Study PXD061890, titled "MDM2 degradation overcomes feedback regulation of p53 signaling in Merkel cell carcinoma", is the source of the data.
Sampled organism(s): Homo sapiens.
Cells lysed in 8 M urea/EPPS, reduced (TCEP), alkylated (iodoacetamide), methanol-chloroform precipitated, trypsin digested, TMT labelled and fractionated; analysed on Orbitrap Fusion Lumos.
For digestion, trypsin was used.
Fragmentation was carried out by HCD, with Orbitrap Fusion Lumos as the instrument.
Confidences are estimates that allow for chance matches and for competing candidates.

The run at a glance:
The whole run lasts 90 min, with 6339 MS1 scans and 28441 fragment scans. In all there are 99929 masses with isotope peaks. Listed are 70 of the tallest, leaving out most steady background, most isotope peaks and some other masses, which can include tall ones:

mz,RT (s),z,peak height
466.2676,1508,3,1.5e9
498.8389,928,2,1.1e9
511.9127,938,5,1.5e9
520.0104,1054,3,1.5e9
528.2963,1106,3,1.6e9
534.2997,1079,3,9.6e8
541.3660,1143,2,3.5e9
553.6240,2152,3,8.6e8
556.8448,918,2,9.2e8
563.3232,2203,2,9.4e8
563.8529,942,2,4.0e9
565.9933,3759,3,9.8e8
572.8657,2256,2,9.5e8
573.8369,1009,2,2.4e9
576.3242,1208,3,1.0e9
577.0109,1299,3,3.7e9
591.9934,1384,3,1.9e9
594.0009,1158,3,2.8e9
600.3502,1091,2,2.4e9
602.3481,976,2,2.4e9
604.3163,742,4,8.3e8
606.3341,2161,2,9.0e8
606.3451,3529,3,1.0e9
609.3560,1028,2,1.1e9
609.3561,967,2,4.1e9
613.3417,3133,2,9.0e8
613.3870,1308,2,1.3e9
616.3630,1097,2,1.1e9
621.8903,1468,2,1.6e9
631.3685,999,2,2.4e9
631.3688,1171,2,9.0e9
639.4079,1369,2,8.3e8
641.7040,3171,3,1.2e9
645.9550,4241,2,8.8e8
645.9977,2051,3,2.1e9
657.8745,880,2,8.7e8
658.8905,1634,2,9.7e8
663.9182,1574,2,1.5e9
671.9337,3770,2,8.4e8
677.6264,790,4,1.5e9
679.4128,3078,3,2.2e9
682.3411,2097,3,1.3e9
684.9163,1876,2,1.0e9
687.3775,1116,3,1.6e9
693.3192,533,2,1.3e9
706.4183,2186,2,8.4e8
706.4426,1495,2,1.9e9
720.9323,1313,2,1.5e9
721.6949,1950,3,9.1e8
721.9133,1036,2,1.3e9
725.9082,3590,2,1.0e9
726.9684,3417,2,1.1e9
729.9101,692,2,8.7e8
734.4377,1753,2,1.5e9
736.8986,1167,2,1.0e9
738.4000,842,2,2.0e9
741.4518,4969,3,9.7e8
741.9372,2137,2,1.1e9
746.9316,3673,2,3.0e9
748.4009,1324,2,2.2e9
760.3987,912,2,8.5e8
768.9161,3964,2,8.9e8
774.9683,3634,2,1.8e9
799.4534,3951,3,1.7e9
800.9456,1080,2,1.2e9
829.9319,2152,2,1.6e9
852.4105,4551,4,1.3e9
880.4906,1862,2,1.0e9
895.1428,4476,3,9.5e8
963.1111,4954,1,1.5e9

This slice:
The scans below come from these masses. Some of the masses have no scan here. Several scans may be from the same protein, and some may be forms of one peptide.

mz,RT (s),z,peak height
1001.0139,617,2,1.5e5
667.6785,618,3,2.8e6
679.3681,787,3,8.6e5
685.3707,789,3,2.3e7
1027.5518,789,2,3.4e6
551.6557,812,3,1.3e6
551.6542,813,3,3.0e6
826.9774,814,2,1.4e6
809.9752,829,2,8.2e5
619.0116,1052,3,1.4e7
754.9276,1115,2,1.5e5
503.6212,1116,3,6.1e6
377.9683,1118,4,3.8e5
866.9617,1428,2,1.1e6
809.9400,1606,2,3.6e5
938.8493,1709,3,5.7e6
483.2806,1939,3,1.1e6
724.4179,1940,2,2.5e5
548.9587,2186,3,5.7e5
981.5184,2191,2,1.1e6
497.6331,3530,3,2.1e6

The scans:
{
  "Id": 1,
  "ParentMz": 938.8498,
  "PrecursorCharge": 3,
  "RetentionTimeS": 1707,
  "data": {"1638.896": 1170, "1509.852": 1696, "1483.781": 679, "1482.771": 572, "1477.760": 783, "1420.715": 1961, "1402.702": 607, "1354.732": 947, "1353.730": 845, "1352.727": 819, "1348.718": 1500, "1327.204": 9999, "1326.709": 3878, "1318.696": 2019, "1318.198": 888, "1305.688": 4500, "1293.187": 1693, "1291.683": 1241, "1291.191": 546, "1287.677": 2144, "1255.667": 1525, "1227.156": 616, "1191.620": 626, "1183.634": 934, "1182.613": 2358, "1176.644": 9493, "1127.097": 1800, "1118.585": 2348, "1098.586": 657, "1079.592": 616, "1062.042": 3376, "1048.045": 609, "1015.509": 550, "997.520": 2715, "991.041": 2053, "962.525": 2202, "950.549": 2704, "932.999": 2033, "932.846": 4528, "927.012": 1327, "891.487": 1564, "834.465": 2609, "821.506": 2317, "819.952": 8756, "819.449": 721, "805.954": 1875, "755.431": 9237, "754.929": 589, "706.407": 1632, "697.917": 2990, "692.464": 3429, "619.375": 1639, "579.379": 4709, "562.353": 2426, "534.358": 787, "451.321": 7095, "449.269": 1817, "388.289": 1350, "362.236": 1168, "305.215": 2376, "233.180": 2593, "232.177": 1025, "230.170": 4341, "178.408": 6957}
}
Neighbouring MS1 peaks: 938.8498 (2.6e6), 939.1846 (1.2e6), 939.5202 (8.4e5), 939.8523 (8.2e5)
Fragment assignments: cleaved tag 305.215 | b1 362.236 | b2 449.269 | y1 451.321 | a3 534.358 | b3 562.353 | y2 579.379 | b4 619.375 | y3 692.464 | b9 2+ 697.917 | b5 706.407 | b10 2+ 755.431 | b11 2+ 819.952 | y4 821.506 | b6 834.465 | b7 891.487 | y10 2+ 927.012 | precursor-H2O 3+ 932.846 | b13 2+ 932.999 | y5 950.549 | b8 962.525 | y12 2+ 991.041 | b14 2+ 997.520 | b15 2+ 1062.042 | y6 1079.592 | y14 2+ 1098.586 | b16 2+ 1118.585 | y15 2+ 1127.097 | y7 1176.644 | b17 2+ 1182.613 | y16 2+ 1183.634 | y17 2+ 1227.156 | y8-H2O 1287.677 | y8 1305.688 | y9-H2O 1402.702 | y9 1420.715 | b10 1509.852 | b11 1638.896
Match: (+304.21)-GSLGSQGAK(+304.21)DEPEEELQK(+304.21) (prob. 99%)

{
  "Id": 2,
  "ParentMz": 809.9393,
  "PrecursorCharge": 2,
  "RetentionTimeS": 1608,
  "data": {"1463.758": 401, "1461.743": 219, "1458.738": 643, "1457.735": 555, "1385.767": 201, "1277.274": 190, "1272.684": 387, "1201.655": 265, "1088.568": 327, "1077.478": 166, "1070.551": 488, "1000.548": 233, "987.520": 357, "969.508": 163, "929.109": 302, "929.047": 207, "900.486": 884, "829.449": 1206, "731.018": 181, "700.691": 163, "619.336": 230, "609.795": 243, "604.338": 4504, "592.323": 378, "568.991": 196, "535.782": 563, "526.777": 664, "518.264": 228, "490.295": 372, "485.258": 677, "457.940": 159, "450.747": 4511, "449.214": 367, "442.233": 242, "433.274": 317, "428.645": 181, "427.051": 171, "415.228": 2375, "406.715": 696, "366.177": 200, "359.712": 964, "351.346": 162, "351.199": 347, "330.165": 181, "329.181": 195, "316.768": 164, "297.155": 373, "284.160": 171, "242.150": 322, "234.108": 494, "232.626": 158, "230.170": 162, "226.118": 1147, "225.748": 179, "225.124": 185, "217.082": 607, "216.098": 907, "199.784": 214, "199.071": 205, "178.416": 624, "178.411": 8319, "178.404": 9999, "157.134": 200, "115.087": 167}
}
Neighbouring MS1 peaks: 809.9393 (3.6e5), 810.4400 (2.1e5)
Fragment assignments: y2-H2O 216.098 | y2-NH3 217.082 | y2 234.108 | internal-PQA 297.155 | y3-H2O 329.181 | y3-NH3 330.165 | b2 433.274 | b3 490.295 | b4 604.338 | b6 829.449 | b7 900.486 | b8-H2O 969.508 | b8 987.520 | b9-H2O 1070.551 | b9 1088.568 | b10 1201.655 | b11 1272.684 | b12 1385.767
Match: (+304.21)-GAGNPQASTLALQS (prob. 99%)

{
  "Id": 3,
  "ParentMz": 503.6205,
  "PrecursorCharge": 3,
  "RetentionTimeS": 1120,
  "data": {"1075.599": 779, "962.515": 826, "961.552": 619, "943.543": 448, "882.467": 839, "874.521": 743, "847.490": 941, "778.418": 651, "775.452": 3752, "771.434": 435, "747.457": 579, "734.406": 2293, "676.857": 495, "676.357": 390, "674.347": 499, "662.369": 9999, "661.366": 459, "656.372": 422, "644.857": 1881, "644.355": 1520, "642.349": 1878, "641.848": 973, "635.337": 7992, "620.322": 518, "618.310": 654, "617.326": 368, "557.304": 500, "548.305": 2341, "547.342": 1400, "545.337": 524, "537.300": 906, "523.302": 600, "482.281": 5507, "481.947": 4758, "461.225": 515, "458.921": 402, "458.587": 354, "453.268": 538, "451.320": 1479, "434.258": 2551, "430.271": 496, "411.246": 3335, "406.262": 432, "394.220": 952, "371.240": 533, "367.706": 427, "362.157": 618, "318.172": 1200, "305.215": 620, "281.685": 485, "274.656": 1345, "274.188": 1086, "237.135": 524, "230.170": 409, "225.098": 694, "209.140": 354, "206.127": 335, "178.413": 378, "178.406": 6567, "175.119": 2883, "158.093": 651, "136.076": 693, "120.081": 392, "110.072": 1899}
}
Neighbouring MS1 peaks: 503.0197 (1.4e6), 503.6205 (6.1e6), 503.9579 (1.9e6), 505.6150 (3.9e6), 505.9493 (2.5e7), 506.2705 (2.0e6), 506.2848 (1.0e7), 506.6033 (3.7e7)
Fragment assignments: immonium H 110.072 | y1-NH3 158.093 | y1 175.119 | y3 2+ 206.127 | internal-HV-CO 209.140 | internal-SH 225.098 | internal-HV 237.135 | y2 274.188 | y4 2+ 274.656 | cleaved tag 305.215 | y5 2+ 318.172 | internal-SHH 362.157 | y6 2+ 367.706 | y3-NH3 394.220 | a1 406.262 | y3 411.246 | b1 434.258 | internal-VSHH 461.225 | b2 547.342 | y4 548.305 | y5-H2O 617.326 | y5-NH3 618.310 | y5 635.337 | b3-H2O 644.355 | b3 662.369 | y6 734.406 | a4 747.457 | b4 775.452 | y7 847.490 | b5 874.521 | b6-H2O 943.543 | b6 961.552 | y8 962.515 | y9 1075.599
Match: (+304.21)-ELDLVSHHVR (prob. 99%)

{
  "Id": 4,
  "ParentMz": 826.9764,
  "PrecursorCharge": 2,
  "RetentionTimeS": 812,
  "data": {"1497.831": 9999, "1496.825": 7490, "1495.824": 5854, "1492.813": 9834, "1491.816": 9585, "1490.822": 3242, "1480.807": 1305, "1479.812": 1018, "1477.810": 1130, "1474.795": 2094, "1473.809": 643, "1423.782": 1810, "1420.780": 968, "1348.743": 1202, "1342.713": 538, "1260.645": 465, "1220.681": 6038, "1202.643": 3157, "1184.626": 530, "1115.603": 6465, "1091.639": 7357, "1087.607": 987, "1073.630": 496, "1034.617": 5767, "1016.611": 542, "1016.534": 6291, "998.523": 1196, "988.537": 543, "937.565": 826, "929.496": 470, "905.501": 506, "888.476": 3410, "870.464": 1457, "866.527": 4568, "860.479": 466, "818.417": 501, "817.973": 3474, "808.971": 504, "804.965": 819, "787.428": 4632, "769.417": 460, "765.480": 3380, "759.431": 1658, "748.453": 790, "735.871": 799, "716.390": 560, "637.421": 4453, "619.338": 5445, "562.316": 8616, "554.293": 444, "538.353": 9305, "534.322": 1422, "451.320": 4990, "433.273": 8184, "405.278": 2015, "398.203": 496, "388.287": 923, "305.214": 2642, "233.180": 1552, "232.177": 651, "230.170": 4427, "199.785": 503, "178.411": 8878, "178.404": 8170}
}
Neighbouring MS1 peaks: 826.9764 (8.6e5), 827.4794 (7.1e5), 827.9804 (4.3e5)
Fragment assignments: cleaved tag 305.214 | internal-PATQ 398.203 | a1 405.278 | b1 433.273 | y1 451.320 | a2 534.322 | y2 538.353 | b2 562.316 | b3 619.338 | y3 637.421 | b4 716.390 | y4-NH3 748.453 | a5 759.431 | y4 765.480 | b5-H2O 769.417 | b5 787.428 | precursor-H2O 2+ 817.973 | a6 860.479 | y5 866.527 | b6-H2O 870.464 | b6 888.476 | y6 937.565 | a7 988.537 | b7-H2O 998.523 | b7 1016.534 | y7-H2O 1016.611 | y7 1034.617 | y8-H2O 1073.630 | a8 1087.607 | y8 1091.639 | b8 1115.603 | b9-H2O 1184.626 | b9 1202.643 | y9 1220.681
Match: (+304.21)-QEGPATQVSK(+304.21) (prob. 99%)

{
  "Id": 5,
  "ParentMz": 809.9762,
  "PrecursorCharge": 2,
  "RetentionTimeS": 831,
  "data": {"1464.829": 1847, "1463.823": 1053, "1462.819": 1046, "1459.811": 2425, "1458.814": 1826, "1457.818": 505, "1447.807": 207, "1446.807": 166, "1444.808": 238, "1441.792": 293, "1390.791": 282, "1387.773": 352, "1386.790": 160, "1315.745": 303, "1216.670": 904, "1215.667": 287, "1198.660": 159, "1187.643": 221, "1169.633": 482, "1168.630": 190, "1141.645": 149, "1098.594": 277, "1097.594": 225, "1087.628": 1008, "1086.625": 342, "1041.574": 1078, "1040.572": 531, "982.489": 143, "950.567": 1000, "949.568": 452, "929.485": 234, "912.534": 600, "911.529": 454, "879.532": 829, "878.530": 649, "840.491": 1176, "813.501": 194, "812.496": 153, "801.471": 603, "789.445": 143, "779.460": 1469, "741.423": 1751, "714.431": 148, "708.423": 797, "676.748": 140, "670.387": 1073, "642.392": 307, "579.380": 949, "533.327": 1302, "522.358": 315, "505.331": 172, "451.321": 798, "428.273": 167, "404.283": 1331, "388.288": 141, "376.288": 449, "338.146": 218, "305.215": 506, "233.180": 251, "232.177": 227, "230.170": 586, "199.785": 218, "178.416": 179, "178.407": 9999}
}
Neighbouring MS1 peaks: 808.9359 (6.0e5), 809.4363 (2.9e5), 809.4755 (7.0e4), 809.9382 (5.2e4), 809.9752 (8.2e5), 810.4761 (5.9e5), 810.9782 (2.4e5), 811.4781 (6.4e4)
Fragment assignments: cleaved tag 305.215 | internal-EHA 338.146 | a1 376.288 | b1 404.283 | y1 451.321 | a2 505.331 | y2 522.358 | b2 533.327 | y3 579.380 | a3 642.392 | b3 670.387 | y4 708.423 | b4 741.423 | y5 779.460 | a5 812.496 | b5 840.491 | y6 878.530 | b6 911.529 | y7 949.568 | b7 1040.572 | y8 1086.625 | b8 1097.594 | b8 isotope 1098.594 | b9 1168.630 | y9 1215.667
Match: (+304.21)-VEHAVAEGAK(+304.21) (prob. 99%)

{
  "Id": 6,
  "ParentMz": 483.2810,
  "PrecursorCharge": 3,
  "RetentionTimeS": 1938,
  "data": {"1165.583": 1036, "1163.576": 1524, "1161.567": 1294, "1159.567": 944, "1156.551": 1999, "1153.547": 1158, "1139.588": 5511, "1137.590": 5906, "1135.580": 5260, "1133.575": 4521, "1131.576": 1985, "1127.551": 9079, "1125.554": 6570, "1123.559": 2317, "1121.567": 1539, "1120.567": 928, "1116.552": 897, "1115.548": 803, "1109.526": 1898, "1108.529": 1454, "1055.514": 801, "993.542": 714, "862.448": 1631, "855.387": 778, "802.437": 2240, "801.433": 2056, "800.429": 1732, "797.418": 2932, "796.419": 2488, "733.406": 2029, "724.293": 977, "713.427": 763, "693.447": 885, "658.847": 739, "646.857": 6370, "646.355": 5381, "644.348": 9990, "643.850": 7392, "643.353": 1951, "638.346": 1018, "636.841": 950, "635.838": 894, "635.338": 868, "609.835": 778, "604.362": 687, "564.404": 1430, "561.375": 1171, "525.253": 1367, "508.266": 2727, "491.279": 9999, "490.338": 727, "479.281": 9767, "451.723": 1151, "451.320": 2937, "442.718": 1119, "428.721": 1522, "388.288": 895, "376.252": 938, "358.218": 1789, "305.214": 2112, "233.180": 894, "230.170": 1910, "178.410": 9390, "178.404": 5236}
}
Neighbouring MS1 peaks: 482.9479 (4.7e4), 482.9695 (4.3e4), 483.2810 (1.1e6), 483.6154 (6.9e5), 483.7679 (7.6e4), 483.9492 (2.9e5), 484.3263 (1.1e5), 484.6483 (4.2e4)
Fragment assignments: cleaved tag 305.214 | y3 2+ 358.218 | b1 376.252 | y1 451.320 | y5 2+ 479.281 | b2 491.279 | y2 564.404 | b3 604.362 | b4 733.406
Match: (+304.21)-ADIEEIK(+304.21) with a sodium ion in place of a proton (+21.982 Da); the site is not settled (prob. 90%)

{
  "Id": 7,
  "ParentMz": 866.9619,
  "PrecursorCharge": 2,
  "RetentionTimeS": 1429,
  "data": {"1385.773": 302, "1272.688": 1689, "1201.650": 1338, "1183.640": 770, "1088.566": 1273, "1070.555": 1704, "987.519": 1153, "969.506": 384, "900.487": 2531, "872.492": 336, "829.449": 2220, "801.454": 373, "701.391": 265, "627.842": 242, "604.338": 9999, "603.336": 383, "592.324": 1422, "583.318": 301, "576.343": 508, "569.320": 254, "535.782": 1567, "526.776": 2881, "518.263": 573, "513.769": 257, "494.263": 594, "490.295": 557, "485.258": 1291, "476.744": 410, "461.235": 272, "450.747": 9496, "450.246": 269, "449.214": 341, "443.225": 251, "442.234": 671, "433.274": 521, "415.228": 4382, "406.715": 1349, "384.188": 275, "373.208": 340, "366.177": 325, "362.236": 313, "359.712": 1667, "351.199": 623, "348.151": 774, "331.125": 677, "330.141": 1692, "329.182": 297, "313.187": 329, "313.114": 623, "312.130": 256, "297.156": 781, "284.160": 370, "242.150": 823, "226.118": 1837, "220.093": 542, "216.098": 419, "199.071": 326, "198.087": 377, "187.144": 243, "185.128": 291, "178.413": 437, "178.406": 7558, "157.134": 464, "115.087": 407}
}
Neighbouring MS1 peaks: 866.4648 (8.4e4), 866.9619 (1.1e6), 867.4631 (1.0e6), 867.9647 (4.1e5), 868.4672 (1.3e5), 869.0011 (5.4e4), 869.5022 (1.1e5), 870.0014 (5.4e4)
Against scan 2, this peptide measures about 114.05 Da heavier. Shared peaks include scan 2's b4, b6, b7, b8, b9, b10, b11 and b12. Moved by the same mass: scan 2's y2 to 348.151 (y3 here).
Fragment assignments: y2 220.093 | internal-PQA 297.156 | internal-ALQ 313.187 | internal-LQS 329.182 | y3-H2O 330.141 | y3-NH3 331.125 | y3 348.151 | b1 362.236 | internal-ASTL 373.208 | internal-PQAS 384.188 | b2 433.274 | y4-H2O 443.225 | y4 461.235 | b3 490.295 | a4 576.343 | b4 604.338 | b5 701.391 | a6 801.454 | b6 829.449 | a7 872.492 | b7 900.487 | b8-H2O 969.506 | b8 987.519 | b9-H2O 1070.555 | b9 1088.566 | b10-H2O 1183.640 | b10 1201.650 | b11 1272.688 | b12 1385.773
Match: (+304.21)-GAGNPQASTLALQSN (prob. 99%)

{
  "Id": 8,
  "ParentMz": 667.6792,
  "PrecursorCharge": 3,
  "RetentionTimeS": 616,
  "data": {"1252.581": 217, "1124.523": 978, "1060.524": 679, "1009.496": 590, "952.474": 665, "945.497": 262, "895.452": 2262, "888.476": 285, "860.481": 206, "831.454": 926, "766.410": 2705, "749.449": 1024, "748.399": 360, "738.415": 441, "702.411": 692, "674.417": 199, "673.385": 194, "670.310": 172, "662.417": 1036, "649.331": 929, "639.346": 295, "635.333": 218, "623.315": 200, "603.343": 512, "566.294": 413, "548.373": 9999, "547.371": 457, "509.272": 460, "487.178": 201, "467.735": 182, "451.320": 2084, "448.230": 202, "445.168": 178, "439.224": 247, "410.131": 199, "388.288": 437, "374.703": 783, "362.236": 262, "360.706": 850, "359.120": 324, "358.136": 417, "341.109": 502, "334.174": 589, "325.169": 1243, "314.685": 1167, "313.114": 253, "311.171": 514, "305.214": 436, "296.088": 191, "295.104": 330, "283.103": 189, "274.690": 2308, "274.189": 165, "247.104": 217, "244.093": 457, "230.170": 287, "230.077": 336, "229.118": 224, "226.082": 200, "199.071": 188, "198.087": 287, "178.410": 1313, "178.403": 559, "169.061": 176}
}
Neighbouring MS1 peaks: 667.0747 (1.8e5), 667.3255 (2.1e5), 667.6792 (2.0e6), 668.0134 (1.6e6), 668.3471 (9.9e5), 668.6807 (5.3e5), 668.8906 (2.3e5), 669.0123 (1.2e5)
Fragment assignments: internal-VE 229.118 | internal-GGD 230.077 | internal-DQ 244.093 | y2 2+ 274.690 | cleaved tag 305.214 | internal-GGDQ 358.136 | internal-EGGD 359.120 | b1 362.236 | internal-DQSN 445.168 | y1 451.320 | b2 509.272 | y2 548.373 | b3 566.294 | b4-CH4SO 603.343 | b4-H2O 649.331 | y3 662.417 | b5-CH4SO 702.411 | a5 738.415 | b5-H2O 748.399 | y4 749.449 | b5 766.410 | b6-CH4SO 831.454 | y5-NH3 860.481 | b7-CH4SO 888.476 | b6 895.452 | b8-CH4SO 945.497 | b7 952.474 | b8 1009.496 | b9-CH4SO 1060.524 | b9 1124.523 | b10 1252.581
Match: (+304.21)-GM(+15.99)GTVEGGDQSNPK(+304.21) (prob. 99%)

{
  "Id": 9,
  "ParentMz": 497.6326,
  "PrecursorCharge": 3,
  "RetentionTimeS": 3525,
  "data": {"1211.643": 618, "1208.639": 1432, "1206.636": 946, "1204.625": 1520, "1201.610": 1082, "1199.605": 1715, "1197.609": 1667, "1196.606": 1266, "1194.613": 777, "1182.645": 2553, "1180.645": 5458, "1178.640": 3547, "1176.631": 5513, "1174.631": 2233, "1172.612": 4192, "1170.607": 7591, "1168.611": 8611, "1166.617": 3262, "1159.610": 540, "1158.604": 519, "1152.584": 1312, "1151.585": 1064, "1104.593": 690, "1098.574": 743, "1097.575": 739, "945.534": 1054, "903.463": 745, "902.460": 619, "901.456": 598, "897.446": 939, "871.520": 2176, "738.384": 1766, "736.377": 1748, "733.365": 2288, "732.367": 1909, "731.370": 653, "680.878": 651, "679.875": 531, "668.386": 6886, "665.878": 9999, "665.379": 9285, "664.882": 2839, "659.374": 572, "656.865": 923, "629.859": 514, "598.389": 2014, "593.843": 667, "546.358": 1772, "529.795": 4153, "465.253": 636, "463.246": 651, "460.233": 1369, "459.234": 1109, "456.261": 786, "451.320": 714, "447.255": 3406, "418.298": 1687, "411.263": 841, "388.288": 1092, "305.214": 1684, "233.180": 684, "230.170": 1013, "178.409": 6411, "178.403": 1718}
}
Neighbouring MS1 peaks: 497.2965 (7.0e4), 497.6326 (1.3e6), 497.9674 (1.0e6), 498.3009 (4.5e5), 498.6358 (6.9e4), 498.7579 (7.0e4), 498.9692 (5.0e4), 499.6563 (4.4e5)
Fragment assignments: cleaved tag 305.214 | b1 418.298 | y1 451.320 | b2 546.358 | y2 598.389 | y5 945.534
Match: (+304.21)-LQPLDFK(+304.21) plus a sodium ion in place of a proton (+21.982 Da), site not determined (prob. 40%)

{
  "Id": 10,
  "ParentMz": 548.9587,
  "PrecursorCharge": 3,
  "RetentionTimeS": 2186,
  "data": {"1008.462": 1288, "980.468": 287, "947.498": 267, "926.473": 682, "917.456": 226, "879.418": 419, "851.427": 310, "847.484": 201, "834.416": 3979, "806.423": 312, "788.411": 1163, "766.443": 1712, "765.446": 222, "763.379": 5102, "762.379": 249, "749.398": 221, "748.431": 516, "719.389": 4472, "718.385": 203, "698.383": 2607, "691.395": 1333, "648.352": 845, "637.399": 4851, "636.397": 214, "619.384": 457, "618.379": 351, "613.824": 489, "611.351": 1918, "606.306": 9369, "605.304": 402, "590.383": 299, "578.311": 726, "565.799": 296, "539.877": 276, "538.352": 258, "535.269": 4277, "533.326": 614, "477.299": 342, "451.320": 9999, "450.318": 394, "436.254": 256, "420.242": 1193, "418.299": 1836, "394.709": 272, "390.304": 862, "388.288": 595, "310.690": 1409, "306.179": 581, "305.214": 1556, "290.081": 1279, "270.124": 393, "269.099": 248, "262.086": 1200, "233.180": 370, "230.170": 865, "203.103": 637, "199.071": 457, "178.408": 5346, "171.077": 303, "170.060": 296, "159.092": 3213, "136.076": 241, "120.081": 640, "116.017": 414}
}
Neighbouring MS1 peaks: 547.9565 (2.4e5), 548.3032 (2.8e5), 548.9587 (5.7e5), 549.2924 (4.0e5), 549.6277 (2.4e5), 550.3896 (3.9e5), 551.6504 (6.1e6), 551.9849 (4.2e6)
Fragment assignments: immonium W 159.092 | internal-C(+57.02)E-CO 262.086 | internal-C(+57.02)E 290.081 | cleaved tag 305.214 | y2-NH3 2+ 310.690 | b1 420.242 | y1 451.320 | b2 535.269 | a3 578.311 | b3 606.306 | y2 637.399 | a4 691.395 | b4 719.389 | y3-H2O 748.431 | y3 766.443 | a5 851.427 | b5 879.418 | y4 926.473 | a6 980.468 | b6 1008.462
Match: (+304.21)-DDAIC(+57.02)EWK(+304.21) (prob. 99%)

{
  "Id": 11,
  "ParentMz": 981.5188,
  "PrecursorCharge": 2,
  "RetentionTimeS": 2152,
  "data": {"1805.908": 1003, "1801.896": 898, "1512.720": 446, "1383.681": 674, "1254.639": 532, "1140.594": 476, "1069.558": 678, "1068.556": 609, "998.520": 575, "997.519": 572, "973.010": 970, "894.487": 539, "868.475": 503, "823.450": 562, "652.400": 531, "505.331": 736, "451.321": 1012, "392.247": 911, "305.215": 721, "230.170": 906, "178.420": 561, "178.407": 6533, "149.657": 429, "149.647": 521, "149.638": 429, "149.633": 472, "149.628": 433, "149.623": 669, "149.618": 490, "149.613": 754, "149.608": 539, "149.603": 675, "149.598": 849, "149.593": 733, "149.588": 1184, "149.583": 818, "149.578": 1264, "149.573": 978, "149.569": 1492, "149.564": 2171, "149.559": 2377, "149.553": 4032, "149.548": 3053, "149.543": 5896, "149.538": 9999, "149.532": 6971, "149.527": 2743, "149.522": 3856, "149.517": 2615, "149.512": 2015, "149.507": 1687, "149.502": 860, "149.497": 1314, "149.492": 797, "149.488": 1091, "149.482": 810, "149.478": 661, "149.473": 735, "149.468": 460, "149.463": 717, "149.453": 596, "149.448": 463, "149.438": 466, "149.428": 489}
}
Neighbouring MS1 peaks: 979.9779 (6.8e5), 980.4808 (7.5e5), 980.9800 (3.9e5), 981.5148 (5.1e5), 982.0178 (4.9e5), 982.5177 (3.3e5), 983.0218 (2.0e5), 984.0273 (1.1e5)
Fragment assignments: cleaved tag 305.215 | b1 392.247 | y1 451.321 | b2 505.331 | b3 652.400 | y4 823.450 | b5 868.475 | y5 894.487 | precursor-NH3 2+ 973.010 | b6 997.519 | b6 isotope 998.520 | b7 1068.556 | b7 isotope 1069.558
Match: (+304.21)-SLFSEEAANEEK(+304.21) (prob. 90%)

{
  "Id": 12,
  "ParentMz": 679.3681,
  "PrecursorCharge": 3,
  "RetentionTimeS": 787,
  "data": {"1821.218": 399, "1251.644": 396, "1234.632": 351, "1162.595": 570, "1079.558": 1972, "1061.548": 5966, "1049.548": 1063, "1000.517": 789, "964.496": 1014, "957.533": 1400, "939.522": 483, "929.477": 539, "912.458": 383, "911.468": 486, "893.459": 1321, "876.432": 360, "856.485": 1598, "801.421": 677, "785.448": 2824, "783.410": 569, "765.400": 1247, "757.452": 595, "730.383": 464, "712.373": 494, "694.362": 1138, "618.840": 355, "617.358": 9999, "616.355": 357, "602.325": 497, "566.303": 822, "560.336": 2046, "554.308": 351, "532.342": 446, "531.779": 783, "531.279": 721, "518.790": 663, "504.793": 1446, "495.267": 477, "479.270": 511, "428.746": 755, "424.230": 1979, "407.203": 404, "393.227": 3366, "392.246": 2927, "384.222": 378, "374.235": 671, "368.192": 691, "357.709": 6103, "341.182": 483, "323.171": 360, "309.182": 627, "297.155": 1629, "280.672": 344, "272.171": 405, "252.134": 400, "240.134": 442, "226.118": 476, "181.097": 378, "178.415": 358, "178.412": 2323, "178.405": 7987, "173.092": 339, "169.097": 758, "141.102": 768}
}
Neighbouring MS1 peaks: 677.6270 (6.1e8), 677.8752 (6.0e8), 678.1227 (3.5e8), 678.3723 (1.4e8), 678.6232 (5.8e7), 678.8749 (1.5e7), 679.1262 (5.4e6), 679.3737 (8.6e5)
Fragment assignments: none made
Match: no peptide assigned

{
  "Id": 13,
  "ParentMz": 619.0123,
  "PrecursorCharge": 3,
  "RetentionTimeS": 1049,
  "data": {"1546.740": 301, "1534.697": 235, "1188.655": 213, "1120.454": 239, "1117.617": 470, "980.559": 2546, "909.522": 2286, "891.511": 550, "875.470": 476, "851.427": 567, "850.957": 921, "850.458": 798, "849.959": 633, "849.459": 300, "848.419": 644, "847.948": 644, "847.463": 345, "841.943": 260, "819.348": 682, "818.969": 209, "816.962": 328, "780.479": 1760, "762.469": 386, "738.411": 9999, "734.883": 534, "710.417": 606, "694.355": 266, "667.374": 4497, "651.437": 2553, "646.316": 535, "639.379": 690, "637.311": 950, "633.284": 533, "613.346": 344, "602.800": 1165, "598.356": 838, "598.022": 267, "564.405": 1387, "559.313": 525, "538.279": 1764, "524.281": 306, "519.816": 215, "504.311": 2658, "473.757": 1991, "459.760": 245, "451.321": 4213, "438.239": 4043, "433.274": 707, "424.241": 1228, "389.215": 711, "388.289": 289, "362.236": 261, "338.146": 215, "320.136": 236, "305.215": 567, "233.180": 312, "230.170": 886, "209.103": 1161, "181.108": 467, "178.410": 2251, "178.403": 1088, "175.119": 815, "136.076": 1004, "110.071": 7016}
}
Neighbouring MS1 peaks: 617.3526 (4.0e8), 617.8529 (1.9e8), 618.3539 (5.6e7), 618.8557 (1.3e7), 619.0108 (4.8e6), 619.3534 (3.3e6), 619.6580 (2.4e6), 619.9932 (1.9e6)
Fragment assignments: immonium H 110.071 | immonium Y 136.076 | internal-AH-CO 181.108 | internal-AH 209.103 | cleaved tag 305.215 | internal-HAE-H2O 320.136 | internal-HAE 338.146 | b1 362.236 | b2 433.274 | b6 2+ 438.239 | y1 451.321 | b7 2+ 473.757 | b3 504.311 | b8 2+ 538.279 | y7 2+ 559.313 | y2 564.405 | b9 2+ 602.800 | b10-H2O 2+ 637.311 | a4 639.379 | b10 2+ 646.316 | y3 651.437 | b4 667.374 | a5 710.417 | b5 738.411 | y4-H2O 762.469 | y4 780.479 | b6 875.470 | y5-H2O 891.511 | y5 909.522 | y6 980.559 | y7 1117.617 | y8 1188.655
Match: (+304.21)-GAAYAHAEESIK(+304.21) (prob. 99%)

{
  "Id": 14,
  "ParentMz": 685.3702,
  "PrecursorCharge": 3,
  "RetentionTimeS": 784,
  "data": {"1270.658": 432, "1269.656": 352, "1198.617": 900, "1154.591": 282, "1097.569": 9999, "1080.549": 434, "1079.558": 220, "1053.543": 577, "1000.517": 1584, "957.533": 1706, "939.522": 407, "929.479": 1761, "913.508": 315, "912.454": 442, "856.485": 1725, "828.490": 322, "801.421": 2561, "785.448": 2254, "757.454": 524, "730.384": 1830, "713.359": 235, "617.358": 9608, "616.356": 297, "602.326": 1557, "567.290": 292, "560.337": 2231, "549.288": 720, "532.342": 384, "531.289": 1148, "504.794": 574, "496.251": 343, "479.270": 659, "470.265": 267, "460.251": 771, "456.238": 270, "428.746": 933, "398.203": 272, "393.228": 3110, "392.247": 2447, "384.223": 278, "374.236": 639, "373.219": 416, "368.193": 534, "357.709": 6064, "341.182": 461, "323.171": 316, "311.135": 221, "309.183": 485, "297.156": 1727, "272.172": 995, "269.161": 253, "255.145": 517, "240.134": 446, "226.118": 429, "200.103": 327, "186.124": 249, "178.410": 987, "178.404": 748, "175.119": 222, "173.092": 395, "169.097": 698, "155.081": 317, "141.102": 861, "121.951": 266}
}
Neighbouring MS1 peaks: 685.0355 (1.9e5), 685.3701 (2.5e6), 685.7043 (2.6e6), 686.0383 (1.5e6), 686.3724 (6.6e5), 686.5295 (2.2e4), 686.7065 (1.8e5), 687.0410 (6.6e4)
Fragment assignments: internal-PA-CO 141.102 | internal-GP 155.081 | internal-PA 169.097 | internal-AT 173.092 | y1 175.119 | internal-AQ 200.103 | internal-PAG 226.118 | internal-PAA 240.134 | y2-NH3 255.145 | y2 272.172 | internal-PAQ 297.156 | internal-PAGP 323.171 | internal-PAAT 341.182 | internal-PAQA 368.193 | y3 373.219 | b1 392.247 | internal-TPAQ 398.203 | y9-H2O 2+ 456.238 | y4 460.251 | internal-PAQAQ 496.251 | y5 531.289 | a3 532.342 | y11 2+ 549.288 | b3 560.337 | internal-PAQAQA 567.290 | y6 602.326 | b4 617.358 | y7-NH3 713.359 | y7 730.384 | a6 757.454 | b6 785.448 | y8 801.421 | a7 828.490 | b7 856.485 | y9-NH3 912.454 | y9 929.479 | b8-H2O 939.522 | b8 957.533 | y10 1000.517 | y11-H2O 1079.558 | y11-NH3 1080.549 | y11 1097.569 | y12 1198.617 | y13 1269.656 | y13 isotope 1270.658
Match: (+304.21)-SPAGPAATPAQAQAASTPR (prob. 99%)

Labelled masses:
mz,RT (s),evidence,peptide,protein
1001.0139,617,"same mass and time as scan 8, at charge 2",(+304.21)-GM(+15.99)GTVEGGDQSNPK(+304.21),TCOF1
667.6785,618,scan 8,(+304.21)-GM(+15.99)GTVEGGDQSNPK(+304.21),TCOF1
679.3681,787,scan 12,not assigned,-
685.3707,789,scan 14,(+304.21)-SPAGPAATPAQAQAASTPR,TCOF1
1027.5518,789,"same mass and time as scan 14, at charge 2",(+304.21)-SPAGPAATPAQAQAASTPR,TCOF1
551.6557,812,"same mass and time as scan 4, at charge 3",(+304.21)-QEGPATQVSK(+304.21),TCOF1
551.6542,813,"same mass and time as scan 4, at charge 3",(+304.21)-QEGPATQVSK(+304.21),TCOF1
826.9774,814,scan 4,(+304.21)-QEGPATQVSK(+304.21),TCOF1
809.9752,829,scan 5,(+304.21)-VEHAVAEGAK(+304.21),PKN1
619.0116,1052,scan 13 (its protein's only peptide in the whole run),(+304.21)-GAAYAHAEESIK(+304.21),HACL1 (rests on one peptide)
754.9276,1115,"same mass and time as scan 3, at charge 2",(+304.21)-ELDLVSHHVR,NUCB2
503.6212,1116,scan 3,(+304.21)-ELDLVSHHVR,NUCB2
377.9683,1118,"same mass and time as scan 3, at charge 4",(+304.21)-ELDLVSHHVR,NUCB2
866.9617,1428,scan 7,(+304.21)-GAGNPQASTLALQSN,TCOF1
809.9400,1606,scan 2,(+304.21)-GAGNPQASTLALQS,TCOF1
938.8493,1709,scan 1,(+304.21)-GSLGSQGAK(+304.21)DEPEEELQK(+304.21),TCOF1
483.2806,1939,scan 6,(+304.21)-ADIEEIK(+304.21) with a sodium ion in place of a proton (+21.982 Da) (unlocalised),NUCB2
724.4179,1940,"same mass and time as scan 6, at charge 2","(+304.21)-ADIEEIK(+304.21), carrying a sodium ion in place of a proton (+21.982 Da) at an undetermined site",NUCB2
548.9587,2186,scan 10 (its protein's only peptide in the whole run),(+304.21)-DDAIC(+57.02)EWK(+304.21),NME7 (rests on one peptide)
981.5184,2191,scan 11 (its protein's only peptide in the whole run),(+304.21)-SLFSEEAANEEK(+304.21),SRA1 (rests on one peptide)
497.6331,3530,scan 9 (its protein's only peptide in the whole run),"(+304.21)-LQPLDFK(+304.21) plus a sodium ion in place of a proton (+21.982 Da), site not determined (only a guess)","SERPINC1, if the peptide is right (rests on one peptide)"

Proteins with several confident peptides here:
- Scans 1, 2, 4, 7, 8 and 14: 6 peptides of Treacle protein (TCOF1, Q13428). These scans cover residues 967-985, 1055-1064, 1280-1294 and 1406-1437 of its 1488 residues.
- Scans 3 and 6: 2 peptides of Nucleobindin-2 (NUCB2, P80303). These scans cover residues 78-84 and 91-100 of its 420 residues.